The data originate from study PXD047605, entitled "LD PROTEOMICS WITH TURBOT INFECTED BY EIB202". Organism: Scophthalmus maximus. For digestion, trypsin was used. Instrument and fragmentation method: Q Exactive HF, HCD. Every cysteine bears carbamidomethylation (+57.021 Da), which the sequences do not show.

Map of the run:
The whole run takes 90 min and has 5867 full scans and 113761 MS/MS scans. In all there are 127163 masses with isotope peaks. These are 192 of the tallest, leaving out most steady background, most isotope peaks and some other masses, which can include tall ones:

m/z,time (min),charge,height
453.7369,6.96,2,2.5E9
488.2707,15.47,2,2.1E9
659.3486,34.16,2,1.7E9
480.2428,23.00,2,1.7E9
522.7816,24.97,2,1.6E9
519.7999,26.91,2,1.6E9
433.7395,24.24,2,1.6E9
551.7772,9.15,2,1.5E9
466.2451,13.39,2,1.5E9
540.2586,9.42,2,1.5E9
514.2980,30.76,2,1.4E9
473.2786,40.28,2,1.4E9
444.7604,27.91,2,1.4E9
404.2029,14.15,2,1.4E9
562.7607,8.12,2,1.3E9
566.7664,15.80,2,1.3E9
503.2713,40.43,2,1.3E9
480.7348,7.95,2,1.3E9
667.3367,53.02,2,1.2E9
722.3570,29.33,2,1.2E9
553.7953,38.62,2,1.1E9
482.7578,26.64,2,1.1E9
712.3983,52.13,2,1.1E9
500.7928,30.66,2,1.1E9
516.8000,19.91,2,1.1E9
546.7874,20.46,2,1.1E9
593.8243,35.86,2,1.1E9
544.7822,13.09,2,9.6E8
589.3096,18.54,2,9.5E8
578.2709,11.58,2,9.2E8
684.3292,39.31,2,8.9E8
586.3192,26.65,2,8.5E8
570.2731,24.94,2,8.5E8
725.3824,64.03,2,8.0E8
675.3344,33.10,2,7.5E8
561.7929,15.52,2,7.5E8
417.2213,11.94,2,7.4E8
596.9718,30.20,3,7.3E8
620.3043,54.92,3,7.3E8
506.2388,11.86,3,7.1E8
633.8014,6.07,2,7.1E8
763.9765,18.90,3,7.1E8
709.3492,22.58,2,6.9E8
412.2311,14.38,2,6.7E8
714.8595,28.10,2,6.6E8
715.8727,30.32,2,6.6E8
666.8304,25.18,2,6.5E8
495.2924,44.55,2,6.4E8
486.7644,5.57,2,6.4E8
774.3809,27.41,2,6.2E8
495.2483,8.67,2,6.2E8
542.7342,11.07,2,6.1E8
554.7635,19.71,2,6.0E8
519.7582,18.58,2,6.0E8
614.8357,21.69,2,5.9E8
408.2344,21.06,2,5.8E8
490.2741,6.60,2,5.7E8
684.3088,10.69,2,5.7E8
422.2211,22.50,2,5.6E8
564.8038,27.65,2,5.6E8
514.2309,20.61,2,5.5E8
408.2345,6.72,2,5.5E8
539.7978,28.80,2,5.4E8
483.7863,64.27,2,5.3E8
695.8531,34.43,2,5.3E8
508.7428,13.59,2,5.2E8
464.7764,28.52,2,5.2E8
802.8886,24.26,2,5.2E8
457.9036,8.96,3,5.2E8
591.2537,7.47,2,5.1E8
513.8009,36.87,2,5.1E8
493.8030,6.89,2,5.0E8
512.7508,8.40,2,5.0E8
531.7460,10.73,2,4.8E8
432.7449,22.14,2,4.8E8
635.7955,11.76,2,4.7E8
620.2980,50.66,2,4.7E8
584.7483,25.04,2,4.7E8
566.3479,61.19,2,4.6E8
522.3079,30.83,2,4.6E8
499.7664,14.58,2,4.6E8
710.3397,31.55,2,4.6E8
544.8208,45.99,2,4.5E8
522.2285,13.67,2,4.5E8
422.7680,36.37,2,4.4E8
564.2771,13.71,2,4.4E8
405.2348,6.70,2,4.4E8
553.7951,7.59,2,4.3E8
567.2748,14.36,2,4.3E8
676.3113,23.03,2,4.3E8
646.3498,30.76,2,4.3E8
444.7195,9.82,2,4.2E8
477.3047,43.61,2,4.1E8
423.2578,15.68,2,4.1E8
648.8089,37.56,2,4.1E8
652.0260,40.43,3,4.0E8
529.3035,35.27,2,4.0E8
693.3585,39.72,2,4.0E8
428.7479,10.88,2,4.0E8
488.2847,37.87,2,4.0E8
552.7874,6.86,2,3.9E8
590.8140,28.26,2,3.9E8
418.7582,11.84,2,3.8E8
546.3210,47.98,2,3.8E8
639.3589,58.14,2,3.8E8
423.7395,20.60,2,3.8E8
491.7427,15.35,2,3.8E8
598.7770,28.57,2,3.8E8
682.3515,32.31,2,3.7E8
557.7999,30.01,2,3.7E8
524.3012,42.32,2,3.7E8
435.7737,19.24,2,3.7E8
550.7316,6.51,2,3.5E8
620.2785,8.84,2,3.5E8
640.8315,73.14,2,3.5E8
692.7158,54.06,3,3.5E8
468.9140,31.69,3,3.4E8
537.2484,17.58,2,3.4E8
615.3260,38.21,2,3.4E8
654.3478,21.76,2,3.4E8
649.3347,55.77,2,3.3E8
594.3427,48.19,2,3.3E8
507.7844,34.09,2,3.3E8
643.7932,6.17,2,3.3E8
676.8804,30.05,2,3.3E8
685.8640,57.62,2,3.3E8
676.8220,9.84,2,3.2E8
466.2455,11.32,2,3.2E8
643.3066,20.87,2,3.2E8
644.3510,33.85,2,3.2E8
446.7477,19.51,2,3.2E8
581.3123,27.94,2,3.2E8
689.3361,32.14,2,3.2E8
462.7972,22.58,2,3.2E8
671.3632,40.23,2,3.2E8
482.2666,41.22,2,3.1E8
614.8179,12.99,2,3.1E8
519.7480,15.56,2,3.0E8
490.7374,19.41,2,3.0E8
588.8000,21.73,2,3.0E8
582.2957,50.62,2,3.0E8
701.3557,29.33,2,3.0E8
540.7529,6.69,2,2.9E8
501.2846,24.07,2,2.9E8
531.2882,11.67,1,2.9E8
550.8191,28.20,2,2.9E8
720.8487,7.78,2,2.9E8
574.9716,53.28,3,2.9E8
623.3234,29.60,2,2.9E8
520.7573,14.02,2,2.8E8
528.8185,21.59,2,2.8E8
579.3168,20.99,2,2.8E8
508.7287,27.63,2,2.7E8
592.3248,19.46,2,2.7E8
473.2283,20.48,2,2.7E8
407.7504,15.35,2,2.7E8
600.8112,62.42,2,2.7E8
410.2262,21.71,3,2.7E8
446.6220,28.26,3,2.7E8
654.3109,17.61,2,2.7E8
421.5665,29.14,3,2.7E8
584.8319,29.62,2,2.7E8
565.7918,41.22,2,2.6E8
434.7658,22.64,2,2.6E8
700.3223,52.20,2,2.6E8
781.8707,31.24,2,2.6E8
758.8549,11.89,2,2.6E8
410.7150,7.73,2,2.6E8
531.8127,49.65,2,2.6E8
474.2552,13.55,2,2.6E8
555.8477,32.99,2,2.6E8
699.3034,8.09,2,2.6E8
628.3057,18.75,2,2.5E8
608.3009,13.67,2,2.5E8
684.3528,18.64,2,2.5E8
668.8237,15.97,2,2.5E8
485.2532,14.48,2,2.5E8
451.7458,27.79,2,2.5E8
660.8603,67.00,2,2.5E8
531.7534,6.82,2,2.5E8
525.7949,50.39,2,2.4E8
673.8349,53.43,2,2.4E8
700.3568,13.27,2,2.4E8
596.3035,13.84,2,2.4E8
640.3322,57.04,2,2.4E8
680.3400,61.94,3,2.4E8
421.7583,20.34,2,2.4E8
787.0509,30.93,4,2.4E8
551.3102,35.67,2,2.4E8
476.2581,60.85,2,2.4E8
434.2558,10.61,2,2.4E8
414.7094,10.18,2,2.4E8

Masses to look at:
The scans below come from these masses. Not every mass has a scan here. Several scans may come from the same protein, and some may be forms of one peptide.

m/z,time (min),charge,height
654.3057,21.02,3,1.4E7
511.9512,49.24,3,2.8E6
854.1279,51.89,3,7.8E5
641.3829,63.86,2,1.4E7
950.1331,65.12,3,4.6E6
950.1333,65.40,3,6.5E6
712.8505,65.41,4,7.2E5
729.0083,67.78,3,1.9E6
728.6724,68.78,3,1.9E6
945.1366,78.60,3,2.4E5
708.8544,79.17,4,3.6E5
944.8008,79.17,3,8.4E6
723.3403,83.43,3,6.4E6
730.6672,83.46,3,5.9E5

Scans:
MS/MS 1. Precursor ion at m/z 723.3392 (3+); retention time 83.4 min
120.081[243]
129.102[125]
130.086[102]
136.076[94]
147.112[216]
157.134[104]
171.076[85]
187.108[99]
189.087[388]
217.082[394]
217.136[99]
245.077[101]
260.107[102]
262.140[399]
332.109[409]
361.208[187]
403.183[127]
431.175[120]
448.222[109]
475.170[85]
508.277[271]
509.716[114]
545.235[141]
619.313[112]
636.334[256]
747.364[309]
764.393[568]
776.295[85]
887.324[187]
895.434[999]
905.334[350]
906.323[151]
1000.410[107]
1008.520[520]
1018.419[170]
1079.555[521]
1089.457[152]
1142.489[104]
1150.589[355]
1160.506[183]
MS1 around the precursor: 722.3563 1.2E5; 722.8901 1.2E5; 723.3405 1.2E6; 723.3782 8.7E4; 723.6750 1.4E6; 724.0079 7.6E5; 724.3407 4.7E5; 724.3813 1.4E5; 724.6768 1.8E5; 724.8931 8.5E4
Leading candidate: SEDVTEDELAALMQQFVDK
P(correct): 99%
Protein: a variant or close relative of carbonyl reductase (NADPH) (F2P81_020717, A0A6A4RYL8)
Fragment assignments: [(147.112, "y1"), (262.140, "y2"), (361.208, "y3"), (508.277, "y4"), (636.334, "y5"), (764.393, "y6"), (895.434, "y7"), (448.222, "y7^2"), (1008.520, "y8"), (1079.555, "y9"), (1150.589, "y10"), (217.082, "b2"), (332.109, "b3"), (431.175, "b4"), (776.295, "b7"), (905.334, "b8"), (1018.419, "b9"), (1089.457, "b10"), (1160.506, "b11"), (129.102, "y1-18"), (130.086, "y1-17"), (619.313, "y5-17"), (747.364, "y6-17"), (887.324, "b8-18"), (1000.410, "b9-18"), (1142.489, "b11-18"), (189.087, "a2"), (403.183, "a4"), (245.077, "internal ED"), (260.107, "internal MQ"), (475.170, "internal TEDE"), (120.081, "immonium F")]

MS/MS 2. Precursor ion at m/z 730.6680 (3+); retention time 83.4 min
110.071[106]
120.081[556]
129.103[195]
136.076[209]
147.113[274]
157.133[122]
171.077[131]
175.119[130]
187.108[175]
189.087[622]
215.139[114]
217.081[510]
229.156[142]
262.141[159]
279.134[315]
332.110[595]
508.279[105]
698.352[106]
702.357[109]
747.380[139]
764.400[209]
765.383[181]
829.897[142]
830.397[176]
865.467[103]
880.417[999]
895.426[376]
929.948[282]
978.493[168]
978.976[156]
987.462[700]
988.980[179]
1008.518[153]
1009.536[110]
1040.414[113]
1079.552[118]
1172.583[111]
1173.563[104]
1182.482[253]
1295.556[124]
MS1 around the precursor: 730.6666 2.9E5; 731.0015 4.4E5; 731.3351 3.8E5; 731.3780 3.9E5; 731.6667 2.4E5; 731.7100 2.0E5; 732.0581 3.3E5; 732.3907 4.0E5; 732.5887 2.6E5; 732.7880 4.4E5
Compared with scan 1, this peptide measures about 21.99 Da heavier. Shared peaks include scan 1's b3, y1, y2, y4, y6, y7, y8 and y9. Shifted by that mass: that scan's b9 to 1040.414, b11 to 1182.482.
Leading candidate: SEDVTEDELAALMQQFVDK and a sodium ion in place of a proton (+21.982 Da), position not fixed by the fragments
P(correct): 90%
Protein: a variant or close relative of carbonyl reductase (NADPH) (F2P81_020717, A0A6A4RYL8)
Fragment assignments: [(147.113, "y1"), (262.141, "y2"), (508.279, "y4"), (764.400, "y6"), (895.426, "y7"), (1008.518, "y8"), (1079.552, "y9"), (829.897, "y14^2"), (880.417, "y15^2"), (929.948, "y16^2"), (987.462, "y17^2"), (217.081, "b2"), (332.110, "b3"), (1040.414, "b9"), (1182.482, "b11"), (1295.556, "b12"), (129.103, "y1-18"), (747.380, "y6-17"), (189.087, "a2"), (120.081, "immonium F"), (830.397, "y14^2+i")]

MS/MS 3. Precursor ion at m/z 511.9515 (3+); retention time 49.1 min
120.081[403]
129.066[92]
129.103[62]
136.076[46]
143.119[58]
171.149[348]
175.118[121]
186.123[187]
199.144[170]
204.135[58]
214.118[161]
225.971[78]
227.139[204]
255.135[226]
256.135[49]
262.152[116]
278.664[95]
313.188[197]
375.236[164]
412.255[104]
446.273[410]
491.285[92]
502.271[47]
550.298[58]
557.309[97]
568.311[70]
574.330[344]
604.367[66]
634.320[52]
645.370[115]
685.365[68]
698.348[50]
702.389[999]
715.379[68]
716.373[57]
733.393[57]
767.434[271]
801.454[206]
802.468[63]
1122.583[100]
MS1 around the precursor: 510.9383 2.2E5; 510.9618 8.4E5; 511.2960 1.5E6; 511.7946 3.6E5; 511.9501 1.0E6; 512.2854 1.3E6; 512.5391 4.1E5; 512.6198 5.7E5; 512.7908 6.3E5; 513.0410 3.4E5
Leading candidate: VVNVSSFVGAQALSR
P(correct): 99%
Protein: a variant or close relative of carbonyl reductase (NADPH) (F2P81_020717, A0A6A4RYL8)
Fragment assignments: [(175.118, "y1"), (262.152, "y2"), (375.236, "y3"), (446.273, "y4"), (574.330, "y5"), (645.370, "y6"), (702.389, "y7"), (801.454, "y8"), (1122.583, "y11"), (199.144, "b2"), (313.188, "b3"), (412.255, "b4"), (733.393, "b7"), (557.309, "y5-17"), (278.664, "y5-18^2"), (685.365, "y7-17"), (568.311, "b6-18"), (715.379, "b7-18"), (716.373, "b7-17"), (171.149, "a2"), (129.066, "internal GA"), (186.123, "internal VN-28"), (214.118, "internal VN"), (120.081, "immonium F")]

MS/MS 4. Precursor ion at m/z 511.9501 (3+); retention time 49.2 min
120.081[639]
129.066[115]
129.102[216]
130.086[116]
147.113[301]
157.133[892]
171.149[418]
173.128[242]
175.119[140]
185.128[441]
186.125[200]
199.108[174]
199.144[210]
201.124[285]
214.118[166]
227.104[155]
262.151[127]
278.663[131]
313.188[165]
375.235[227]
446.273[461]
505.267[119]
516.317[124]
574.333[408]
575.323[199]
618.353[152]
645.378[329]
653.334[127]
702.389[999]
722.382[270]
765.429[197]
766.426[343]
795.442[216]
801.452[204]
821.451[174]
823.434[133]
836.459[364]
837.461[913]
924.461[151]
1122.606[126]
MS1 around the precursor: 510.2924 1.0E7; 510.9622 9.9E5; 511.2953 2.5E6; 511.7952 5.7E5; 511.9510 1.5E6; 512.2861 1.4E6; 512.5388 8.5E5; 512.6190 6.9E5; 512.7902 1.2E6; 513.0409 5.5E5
Same precursor as scan 3 and at about the same time. Shared peaks include that scan's b3, y1, y2, y3, y4, y5, y7 and y8.
Leading candidate: VVNVSSFVGAQALSR
P(correct): 99%
Protein: a variant or close relative of carbonyl reductase (NADPH) (F2P81_020717, A0A6A4RYL8)
Fragment assignments: [(175.119, "y1"), (262.151, "y2"), (375.235, "y3"), (446.273, "y4"), (574.333, "y5"), (702.389, "y7"), (801.452, "y8"), (199.144, "b2"), (313.188, "b3"), (278.663, "y5-18^2"), (171.149, "a2"), (129.066, "internal GA"), (157.133, "internal AL-28"), (173.128, "internal LS-28"), (185.128, "internal AL"), (186.125, "internal VN-28"), (201.124, "internal LS"), (214.118, "internal VN"), (120.081, "immonium F")]

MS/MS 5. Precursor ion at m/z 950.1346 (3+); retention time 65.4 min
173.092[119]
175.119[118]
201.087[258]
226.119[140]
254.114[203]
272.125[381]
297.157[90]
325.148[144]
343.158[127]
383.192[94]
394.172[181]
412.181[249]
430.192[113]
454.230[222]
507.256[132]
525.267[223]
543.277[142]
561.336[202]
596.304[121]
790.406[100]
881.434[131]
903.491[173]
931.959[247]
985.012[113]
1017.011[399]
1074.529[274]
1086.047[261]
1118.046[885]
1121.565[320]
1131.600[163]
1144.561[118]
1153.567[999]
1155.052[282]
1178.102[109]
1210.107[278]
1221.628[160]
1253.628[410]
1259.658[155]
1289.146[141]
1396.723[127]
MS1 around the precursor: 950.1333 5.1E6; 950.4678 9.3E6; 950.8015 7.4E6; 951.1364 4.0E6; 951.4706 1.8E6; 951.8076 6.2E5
Leading candidate: EAAASLASDGLTAM[+15.9949]FHQLDINDLSSVR
P(correct): 99%
Protein: a variant or close relative of carbonyl reductase (NADPH) (F2P81_020717, A0A6A4RYL8)
Fragment assignments: [(175.119, "y1"), (561.336, "y5"), (790.406, "y7"), (903.491, "y8"), (1131.600, "y10"), (1259.658, "y11"), (1396.723, "y12"), (881.434, "y15^2"), (931.959, "y16^2"), (1017.011, "y18^2"), (1074.529, "y19^2"), (1118.046, "y20^2"), (1153.567, "y21^2"), (1210.107, "y22^2"), (1253.628, "y23^2"), (1289.146, "y24^2"), (201.087, "b2"), (272.125, "b3"), (343.158, "b4"), (430.192, "b5"), (543.277, "b6"), (985.012, "y18-64^2"), (1086.047, "y20-64^2"), (1121.565, "y21-64^2"), (1144.561, "y21-18^2"), (1178.102, "y22-64^2"), (254.114, "b3-18"), (325.148, "b4-18"), (412.181, "b5-18"), (525.267, "b6-18"), (596.304, "b7-18"), (173.092, "a2")]

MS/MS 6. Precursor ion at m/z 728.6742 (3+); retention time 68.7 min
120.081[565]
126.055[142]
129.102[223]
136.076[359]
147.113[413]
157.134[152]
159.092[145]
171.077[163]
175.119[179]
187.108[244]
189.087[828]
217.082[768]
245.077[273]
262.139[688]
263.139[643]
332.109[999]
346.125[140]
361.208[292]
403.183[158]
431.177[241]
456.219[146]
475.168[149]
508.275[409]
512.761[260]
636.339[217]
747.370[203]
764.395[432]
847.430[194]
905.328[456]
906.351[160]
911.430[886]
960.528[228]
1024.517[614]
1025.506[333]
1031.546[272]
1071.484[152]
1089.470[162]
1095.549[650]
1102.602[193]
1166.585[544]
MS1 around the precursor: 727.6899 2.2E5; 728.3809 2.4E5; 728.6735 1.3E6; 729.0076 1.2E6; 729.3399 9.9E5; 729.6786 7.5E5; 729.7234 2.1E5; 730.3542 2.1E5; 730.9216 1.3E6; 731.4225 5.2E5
Compared with scan 1, this peptide measures about 16.01 Da heavier. The peaks in common include that scan's b4, b10, y1, y2, y3, y4, y5 and y6. Shifted by that mass, divided by the ion's charge: scan 1's y7 to 911.430, y7^2 to 456.219, y8 to 1024.517, y9 to 1095.549, y10 to 1166.585.
Leading candidate: SEDVTEDELAALM[+15.9949]QQFVDK
P(correct): 99%
Protein: a variant or close relative of carbonyl reductase (NADPH) (F2P81_020717, A0A6A4RYL8)
Fragment assignments: [(147.113, "y1"), (262.139, "y2"), (361.208, "y3"), (508.275, "y4"), (636.339, "y5"), (764.395, "y6"), (911.430, "y7"), (456.219, "y7^2"), (1024.517, "y8"), (512.761, "y8^2"), (1095.549, "y9"), (1166.585, "y10"), (217.082, "b2"), (332.109, "b3"), (431.177, "b4"), (1089.470, "b10"), (129.102, "y1-18"), (747.370, "y6-17"), (847.430, "y7-64"), (1031.546, "y9-64"), (189.087, "a2"), (403.183, "a4"), (245.077, "internal ED"), (346.125, "internal TED"), (475.168, "internal TEDE"), (120.081, "immonium F")]

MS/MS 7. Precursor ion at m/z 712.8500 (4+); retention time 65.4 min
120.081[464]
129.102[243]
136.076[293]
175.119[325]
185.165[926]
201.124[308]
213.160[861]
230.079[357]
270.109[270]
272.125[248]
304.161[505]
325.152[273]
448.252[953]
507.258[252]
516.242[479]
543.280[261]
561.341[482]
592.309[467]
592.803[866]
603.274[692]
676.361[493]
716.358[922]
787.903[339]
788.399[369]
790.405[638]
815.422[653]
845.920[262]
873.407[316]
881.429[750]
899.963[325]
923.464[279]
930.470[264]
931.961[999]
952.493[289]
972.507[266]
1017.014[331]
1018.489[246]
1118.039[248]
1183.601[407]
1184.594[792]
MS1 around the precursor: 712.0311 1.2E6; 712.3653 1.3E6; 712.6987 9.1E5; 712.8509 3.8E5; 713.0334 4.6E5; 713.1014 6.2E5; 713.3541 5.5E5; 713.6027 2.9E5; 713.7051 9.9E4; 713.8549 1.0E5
Same neutral mass as scan 5, at another charge and at about the same time. Shared peaks include scan 5's b6, y1, y5, y7, y15^2, y16^2, y18^2 and y20^2.
Leading candidate: EAAASLASDGLTAM[+15.9949]FHQLDINDLSSVR
P(correct): 99%
Protein: a variant or close relative of carbonyl reductase (NADPH) (F2P81_020717, A0A6A4RYL8)
Fragment assignments: [(175.119, "y1"), (448.252, "y4"), (561.341, "y5"), (676.361, "y6"), (790.405, "y7"), (845.920, "y14^2"), (881.429, "y15^2"), (931.961, "y16^2"), (1017.014, "y18^2"), (1118.039, "y20^2"), (272.125, "b3"), (543.280, "b6"), (873.407, "b10"), (899.963, "y16-64^2"), (325.152, "b4-18"), (120.081, "immonium F")]

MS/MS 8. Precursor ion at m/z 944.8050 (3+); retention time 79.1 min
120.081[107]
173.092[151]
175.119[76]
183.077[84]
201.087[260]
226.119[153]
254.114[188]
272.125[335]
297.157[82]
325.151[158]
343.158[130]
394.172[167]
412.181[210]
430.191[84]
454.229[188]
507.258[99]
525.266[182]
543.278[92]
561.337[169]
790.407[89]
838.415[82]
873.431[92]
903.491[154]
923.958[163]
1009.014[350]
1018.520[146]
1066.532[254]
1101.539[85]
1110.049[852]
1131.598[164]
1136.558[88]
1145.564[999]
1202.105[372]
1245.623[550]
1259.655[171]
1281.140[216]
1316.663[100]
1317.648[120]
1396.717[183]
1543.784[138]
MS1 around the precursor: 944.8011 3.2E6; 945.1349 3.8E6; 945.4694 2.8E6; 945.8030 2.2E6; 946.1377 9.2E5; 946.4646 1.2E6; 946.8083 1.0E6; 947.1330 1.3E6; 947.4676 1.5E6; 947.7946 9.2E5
Against scan 7, the neutral mass is about 15.98 Da lighter. The peaks in common include scan 7's b3, b6, y1, y5 and y7. Moved by the same mass, divided by the ion's charge: scan 7's y15^2 to 873.431, y16^2 to 923.958, y18^2 to 1009.014, y20^2 to 1110.049.
Leading candidate: EAAASLASDGLTAMFHQLDINDLSSVR
P(correct): 90%
Protein: a variant or close relative of carbonyl reductase (NADPH) (F2P81_020717, A0A6A4RYL8)
Fragment assignments: [(175.119, "y1"), (561.337, "y5"), (790.407, "y7"), (903.491, "y8"), (1018.520, "y9"), (1131.598, "y10"), (1259.655, "y11"), (1396.717, "y12"), (1543.784, "y13"), (873.431, "y15^2"), (923.958, "y16^2"), (1009.014, "y18^2"), (1066.532, "y19^2"), (1110.049, "y20^2"), (1145.564, "y21^2"), (1202.105, "y22^2"), (1245.623, "y23^2"), (1281.140, "y24^2"), (1316.663, "y25^2"), (201.087, "b2"), (272.125, "b3"), (343.158, "b4"), (430.191, "b5"), (543.278, "b6"), (1101.539, "y20-17^2"), (1136.558, "y21-18^2"), (183.077, "b2-18"), (254.114, "b3-18"), (325.151, "b4-18"), (412.181, "b5-18"), (525.266, "b6-18"), (173.092, "a2"), (120.081, "immonium F")]

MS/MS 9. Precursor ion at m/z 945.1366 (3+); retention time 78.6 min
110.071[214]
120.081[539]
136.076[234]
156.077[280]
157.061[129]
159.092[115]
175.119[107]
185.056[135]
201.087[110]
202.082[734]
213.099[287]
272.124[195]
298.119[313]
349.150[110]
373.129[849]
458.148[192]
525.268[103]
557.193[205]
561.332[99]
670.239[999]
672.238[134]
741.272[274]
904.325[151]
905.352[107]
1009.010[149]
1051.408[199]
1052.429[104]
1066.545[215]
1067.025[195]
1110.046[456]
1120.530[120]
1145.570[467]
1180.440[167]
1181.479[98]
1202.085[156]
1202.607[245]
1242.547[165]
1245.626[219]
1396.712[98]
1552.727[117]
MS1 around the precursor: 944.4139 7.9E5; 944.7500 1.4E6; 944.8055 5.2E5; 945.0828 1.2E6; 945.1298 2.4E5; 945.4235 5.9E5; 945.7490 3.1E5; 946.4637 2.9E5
Leading candidate: EAAASLASDGLTAMFHQLDINDLSSVR selected as M+1
P(correct): 90%
Protein: a variant or close relative of carbonyl reductase (NADPH) (F2P81_020717, A0A6A4RYL8)
Fragment assignments: [(175.119, "y1"), (561.332, "y5"), (1396.712, "y12"), (1009.010, "y18^2"), (1066.545, "y19^2"), (1110.046, "y20^2"), (1145.570, "y21^2"), (1202.085, "y22^2"), (1245.626, "y23^2"), (201.087, "b2"), (272.124, "b3"), (525.268, "b6-18"), (110.071, "immonium H"), (120.081, "immonium F")]

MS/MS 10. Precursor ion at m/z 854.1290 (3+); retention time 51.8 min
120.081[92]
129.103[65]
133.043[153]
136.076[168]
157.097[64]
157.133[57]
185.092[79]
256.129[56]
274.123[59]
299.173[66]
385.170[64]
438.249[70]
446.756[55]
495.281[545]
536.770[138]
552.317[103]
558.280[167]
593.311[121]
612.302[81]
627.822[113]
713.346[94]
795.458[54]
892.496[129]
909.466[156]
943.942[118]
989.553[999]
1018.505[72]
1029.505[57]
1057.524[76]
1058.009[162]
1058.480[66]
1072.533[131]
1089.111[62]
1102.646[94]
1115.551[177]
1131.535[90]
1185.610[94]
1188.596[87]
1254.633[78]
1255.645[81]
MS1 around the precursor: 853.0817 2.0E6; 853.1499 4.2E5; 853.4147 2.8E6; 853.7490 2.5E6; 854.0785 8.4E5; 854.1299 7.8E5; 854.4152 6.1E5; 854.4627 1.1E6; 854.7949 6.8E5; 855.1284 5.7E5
Leading candidate: SPAEGAVTPVYLCLLPPGATKPHGK
P(correct): 95%
Protein: a variant or close relative of carbonyl reductase (NADPH) (F2P81_020717, A0A6A4RYL8)
Fragment assignments: [(438.249, "y4"), (795.458, "y8"), (892.496, "y9"), (446.756, "y9^2"), (989.553, "y10"), (495.281, "y10^2"), (1102.646, "y11"), (185.092, "b2"), (256.129, "b3"), (385.170, "b4"), (612.302, "b7"), (713.346, "b8"), (909.466, "b10"), (1072.533, "b11"), (1185.610, "b12"), (129.103, "y1-18"), (157.097, "a2"), (274.123, "internal LC"), (552.317, "internal PPGATK"), (133.043, "immonium C(cam)"), (136.076, "immonium Y")]

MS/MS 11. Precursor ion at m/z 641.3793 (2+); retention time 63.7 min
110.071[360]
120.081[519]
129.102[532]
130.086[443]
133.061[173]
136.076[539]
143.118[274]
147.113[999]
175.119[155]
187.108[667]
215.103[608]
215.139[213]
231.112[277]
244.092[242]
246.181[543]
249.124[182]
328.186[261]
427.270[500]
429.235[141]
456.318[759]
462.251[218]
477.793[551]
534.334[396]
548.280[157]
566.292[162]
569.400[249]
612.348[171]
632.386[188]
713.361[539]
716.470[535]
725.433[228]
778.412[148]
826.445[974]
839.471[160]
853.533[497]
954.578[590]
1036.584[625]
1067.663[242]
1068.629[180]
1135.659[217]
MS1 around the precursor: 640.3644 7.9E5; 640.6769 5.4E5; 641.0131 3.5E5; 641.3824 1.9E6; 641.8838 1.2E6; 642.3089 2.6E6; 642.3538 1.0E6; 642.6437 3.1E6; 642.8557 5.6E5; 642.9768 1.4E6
Leading candidate: DVLTHFLPIVK
P(correct): 99%
Protein: a variant or close relative of carbonyl reductase (NADPH) (F2P81_020717, A0A6A4RYL8)
Fragment assignments: [(147.113, "y1"), (246.181, "y2"), (456.318, "y4"), (569.400, "y5"), (716.470, "y6"), (853.533, "y7"), (427.270, "y7^2"), (954.578, "y8"), (477.793, "y8^2"), (1067.663, "y9"), (534.334, "y9^2"), (215.103, "b2"), (328.186, "b3"), (429.235, "b4"), (566.292, "b5"), (713.361, "b6"), (826.445, "b7"), (462.251, "b8^2"), (1036.584, "b9"), (1135.659, "b10"), (129.102, "y1-18"), (130.086, "y1-17"), (548.280, "b5-18"), (187.108, "a2"), (215.139, "internal LT"), (110.071, "immonium H"), (120.081, "immonium F")]

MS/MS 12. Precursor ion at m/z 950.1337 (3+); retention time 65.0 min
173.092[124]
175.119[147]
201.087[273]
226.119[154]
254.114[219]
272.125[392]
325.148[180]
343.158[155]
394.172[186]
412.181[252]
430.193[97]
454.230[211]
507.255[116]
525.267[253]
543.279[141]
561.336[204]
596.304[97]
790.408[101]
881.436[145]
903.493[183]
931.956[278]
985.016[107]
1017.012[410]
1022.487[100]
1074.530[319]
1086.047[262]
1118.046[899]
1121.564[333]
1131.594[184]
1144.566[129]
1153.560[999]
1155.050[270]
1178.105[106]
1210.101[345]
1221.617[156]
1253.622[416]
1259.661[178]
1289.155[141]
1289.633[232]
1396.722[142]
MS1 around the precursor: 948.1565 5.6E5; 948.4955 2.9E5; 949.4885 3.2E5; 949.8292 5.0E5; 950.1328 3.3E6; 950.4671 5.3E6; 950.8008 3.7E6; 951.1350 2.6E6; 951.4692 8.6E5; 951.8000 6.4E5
Same precursor as scan 5 and at about the same time. Shared peaks include that scan's y16^2, y18^2, y19^2, y20^2, y21^2, y22^2, y23^2 and y24^2.
Leading candidate: EAAASLASDGLTAM[+15.9949]FHQLDINDLSSVR
P(correct): 99%
Protein: a variant or close relative of carbonyl reductase (NADPH) (F2P81_020717, A0A6A4RYL8)
Fragment assignments: [(175.119, "y1"), (561.336, "y5"), (790.408, "y7"), (903.493, "y8"), (1131.594, "y10"), (1259.661, "y11"), (1396.722, "y12"), (881.436, "y15^2"), (931.956, "y16^2"), (1017.012, "y18^2"), (1074.530, "y19^2"), (1118.046, "y20^2"), (1153.560, "y21^2"), (1210.101, "y22^2"), (1253.622, "y23^2"), (1289.155, "y24^2"), (201.087, "b2"), (272.125, "b3"), (343.158, "b4"), (430.193, "b5"), (543.279, "b6"), (985.016, "y18-64^2"), (1086.047, "y20-64^2"), (1121.564, "y21-64^2"), (1144.566, "y21-18^2"), (1178.105, "y22-64^2"), (1221.617, "y23-64^2"), (254.114, "b3-18"), (325.148, "b4-18"), (412.181, "b5-18"), (525.267, "b6-18"), (596.304, "b7-18"), (173.092, "a2")]

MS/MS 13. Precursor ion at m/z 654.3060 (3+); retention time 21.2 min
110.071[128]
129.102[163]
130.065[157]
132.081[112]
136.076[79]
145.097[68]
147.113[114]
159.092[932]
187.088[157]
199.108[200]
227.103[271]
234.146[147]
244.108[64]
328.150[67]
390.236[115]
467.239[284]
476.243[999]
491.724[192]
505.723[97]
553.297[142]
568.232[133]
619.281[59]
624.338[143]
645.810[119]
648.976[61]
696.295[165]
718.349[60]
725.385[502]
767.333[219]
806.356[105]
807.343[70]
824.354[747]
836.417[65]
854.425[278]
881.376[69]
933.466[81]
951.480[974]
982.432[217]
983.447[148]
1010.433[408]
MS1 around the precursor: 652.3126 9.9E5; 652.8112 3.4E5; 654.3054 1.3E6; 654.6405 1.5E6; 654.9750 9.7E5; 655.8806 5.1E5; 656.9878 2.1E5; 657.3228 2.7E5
Leading candidate: TAEHEQAGWPETAYGVSK
P(correct): 99%
Protein: a variant or close relative of carbonyl reductase (NADPH) (F2P81_020717, A0A6A4RYL8)
Fragment assignments: [(147.113, "y1"), (234.146, "y2"), (390.236, "y4"), (553.297, "y5"), (624.338, "y6"), (725.385, "y7"), (854.425, "y8"), (951.480, "y9"), (476.243, "y9^2"), (568.232, "b5"), (696.295, "b6"), (767.333, "b7"), (824.354, "b8"), (1010.433, "b9"), (505.723, "b9^2"), (129.102, "y1-18"), (836.417, "y8-18"), (933.466, "y9-18"), (467.239, "y9-18^2"), (145.097, "a2"), (199.108, "internal PE-28"), (227.103, "internal PE"), (244.108, "internal GW"), (328.150, "internal PET"), (110.071, "immonium H"), (136.076, "immonium Y"), (159.092, "immonium W")]

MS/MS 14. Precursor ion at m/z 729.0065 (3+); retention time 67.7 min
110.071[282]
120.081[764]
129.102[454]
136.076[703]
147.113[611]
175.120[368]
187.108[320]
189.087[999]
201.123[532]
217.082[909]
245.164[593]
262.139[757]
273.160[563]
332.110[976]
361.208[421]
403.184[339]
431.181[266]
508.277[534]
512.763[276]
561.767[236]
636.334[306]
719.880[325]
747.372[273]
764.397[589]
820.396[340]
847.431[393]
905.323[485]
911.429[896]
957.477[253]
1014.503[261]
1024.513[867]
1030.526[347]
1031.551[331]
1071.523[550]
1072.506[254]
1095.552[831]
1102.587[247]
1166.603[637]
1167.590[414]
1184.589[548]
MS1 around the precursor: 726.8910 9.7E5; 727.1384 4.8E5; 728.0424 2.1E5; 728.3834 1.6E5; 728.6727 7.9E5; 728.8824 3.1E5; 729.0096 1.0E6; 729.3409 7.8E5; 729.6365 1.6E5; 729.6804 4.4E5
Leading candidate: SEDVTEDELAALM[+15.9949]QQFVDK selected as M+1
P(correct): 99%
Protein: a variant or close relative of carbonyl reductase (NADPH) (F2P81_020717, A0A6A4RYL8)
Fragment assignments: [(147.113, "y1"), (262.139, "y2"), (361.208, "y3"), (508.277, "y4"), (636.334, "y5"), (764.397, "y6"), (911.429, "y7"), (1024.513, "y8"), (512.763, "y8^2"), (1095.552, "y9"), (217.082, "b2"), (332.110, "b3"), (431.181, "b4"), (129.102, "y1-18"), (747.372, "y6-17"), (847.431, "y7-64"), (1031.551, "y9-64"), (1102.587, "y10-64"), (189.087, "a2"), (403.184, "a4"), (201.123, "internal VT"), (120.081, "immonium F")]

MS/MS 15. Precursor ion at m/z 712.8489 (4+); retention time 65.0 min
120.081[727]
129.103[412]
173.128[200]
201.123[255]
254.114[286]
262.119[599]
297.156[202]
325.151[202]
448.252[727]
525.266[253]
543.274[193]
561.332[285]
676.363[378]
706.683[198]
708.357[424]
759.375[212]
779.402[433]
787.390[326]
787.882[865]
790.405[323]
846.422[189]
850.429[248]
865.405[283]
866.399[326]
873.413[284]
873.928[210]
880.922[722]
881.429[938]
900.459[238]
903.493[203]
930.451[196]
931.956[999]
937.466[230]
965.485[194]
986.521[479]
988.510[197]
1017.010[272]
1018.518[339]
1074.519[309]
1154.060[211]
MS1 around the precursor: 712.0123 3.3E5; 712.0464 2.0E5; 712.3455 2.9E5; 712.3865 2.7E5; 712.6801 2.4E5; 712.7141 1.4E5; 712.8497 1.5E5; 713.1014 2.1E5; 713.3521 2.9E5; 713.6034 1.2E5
Same precursor as scan 7 and at about the same time. Shared peaks include scan 7's b6, y4, y5, y6, y7, y15^2, y16^2 and y18^2.
Leading candidate: EAAASLASDGLTAM[+15.9949]FHQLDINDLSSVR
P(correct): 90%
Protein: a variant or close relative of carbonyl reductase (NADPH) (F2P81_020717, A0A6A4RYL8)
Fragment assignments: [(448.252, "y4"), (561.332, "y5"), (676.363, "y6"), (790.405, "y7"), (903.493, "y8"), (1018.518, "y9"), (881.429, "y15^2"), (931.956, "y16^2"), (988.510, "y17^2"), (1017.010, "y18^2"), (1074.519, "y19^2"), (543.274, "b6"), (254.114, "b3-18"), (325.151, "b4-18"), (525.266, "b6-18"), (708.357, "parent-18^4"), (173.128, "internal SL-28"), (201.123, "internal SL"), (120.081, "immonium F")]

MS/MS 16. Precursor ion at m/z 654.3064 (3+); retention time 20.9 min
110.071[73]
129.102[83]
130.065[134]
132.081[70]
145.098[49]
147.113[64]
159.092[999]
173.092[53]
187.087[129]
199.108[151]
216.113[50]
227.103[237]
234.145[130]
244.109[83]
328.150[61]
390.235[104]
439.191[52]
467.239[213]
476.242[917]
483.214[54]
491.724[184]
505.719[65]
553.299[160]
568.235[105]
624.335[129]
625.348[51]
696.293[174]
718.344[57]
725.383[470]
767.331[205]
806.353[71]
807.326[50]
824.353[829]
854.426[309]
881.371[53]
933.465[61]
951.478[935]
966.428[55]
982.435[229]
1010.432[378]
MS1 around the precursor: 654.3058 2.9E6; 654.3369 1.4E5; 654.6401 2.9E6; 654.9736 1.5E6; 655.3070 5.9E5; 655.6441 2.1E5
Same precursor as scan 13 and at about the same time. Shared peaks include that scan's y2, y4, y5, y6, y7, y8, y9 and y9^2.
Leading candidate: TAEHEQAGWPETAYGVSK
P(correct): 99%
Protein: a variant or close relative of carbonyl reductase (NADPH) (F2P81_020717, A0A6A4RYL8)
Fragment assignments: [(147.113, "y1"), (234.145, "y2"), (390.235, "y4"), (553.299, "y5"), (624.335, "y6"), (725.383, "y7"), (854.426, "y8"), (951.478, "y9"), (476.242, "y9^2"), (173.092, "b2"), (439.191, "b4"), (568.235, "b5"), (696.293, "b6"), (767.331, "b7"), (824.353, "b8"), (1010.432, "b9"), (505.719, "b9^2"), (129.102, "y1-18"), (933.465, "y9-18"), (467.239, "y9-18^2"), (807.326, "b8-17"), (145.098, "a2"), (982.435, "a9"), (199.108, "internal PE-28"), (216.113, "internal GW-28"), (227.103, "internal PE"), (244.109, "internal GW"), (328.150, "internal PET"), (110.071, "immonium H"), (159.092, "immonium W")]

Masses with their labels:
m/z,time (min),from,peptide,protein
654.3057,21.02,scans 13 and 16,TAEHEQAGWPETAYGVSK,a variant or close relative of carbonyl reductase (NADPH) (A0A6A4RYL8)
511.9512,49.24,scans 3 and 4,VVNVSSFVGAQALSR,a variant or close relative of carbonyl reductase (NADPH) (A0A6A4RYL8)
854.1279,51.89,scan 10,SPAEGAVTPVYLCLLPPGATKPHGK,a variant or close relative of carbonyl reductase (NADPH) (A0A6A4RYL8)
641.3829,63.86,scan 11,DVLTHFLPIVK,a variant or close relative of carbonyl reductase (NADPH) (A0A6A4RYL8)
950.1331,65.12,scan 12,EAAASLASDGLTAM[+15.9949]FHQLDINDLSSVR,a variant or close relative of carbonyl reductase (NADPH) (A0A6A4RYL8)
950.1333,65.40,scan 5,EAAASLASDGLTAM[+15.9949]FHQLDINDLSSVR,a variant or close relative of carbonyl reductase (NADPH) (A0A6A4RYL8)
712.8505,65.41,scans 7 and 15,EAAASLASDGLTAM[+15.9949]FHQLDINDLSSVR,a variant or close relative of carbonyl reductase (NADPH) (A0A6A4RYL8)
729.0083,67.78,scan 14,SEDVTEDELAALM[+15.9949]QQFVDK selected as M+1,a variant or close relative of carbonyl reductase (NADPH) (A0A6A4RYL8)
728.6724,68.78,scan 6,SEDVTEDELAALM[+15.9949]QQFVDK,a variant or close relative of carbonyl reductase (NADPH) (A0A6A4RYL8)
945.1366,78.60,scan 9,EAAASLASDGLTAMFHQLDINDLSSVR selected as M+1,a variant or close relative of carbonyl reductase (NADPH) (A0A6A4RYL8)
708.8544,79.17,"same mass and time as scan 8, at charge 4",EAAASLASDGLTAMFHQLDINDLSSVR,a variant or close relative of carbonyl reductase (NADPH) (A0A6A4RYL8)
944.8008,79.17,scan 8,EAAASLASDGLTAMFHQLDINDLSSVR,a variant or close relative of carbonyl reductase (NADPH) (A0A6A4RYL8)
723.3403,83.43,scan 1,SEDVTEDELAALMQQFVDK,a variant or close relative of carbonyl reductase (NADPH) (A0A6A4RYL8)
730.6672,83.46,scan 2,SEDVTEDELAALMQQFVDK + a sodium ion in place of a proton (+21.982 Da) (site open),a variant or close relative of carbonyl reductase (NADPH) (A0A6A4RYL8)

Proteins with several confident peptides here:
- Scans 1, 2, 3, 4, 5, 6, 7, 8, 9, 10, 11, 12, 13, 14, 15 and 16: 6 peptides of carbonyl reductase (NADPH) (F2P81_020717, A0A6A4RYL8) or of its close relatives.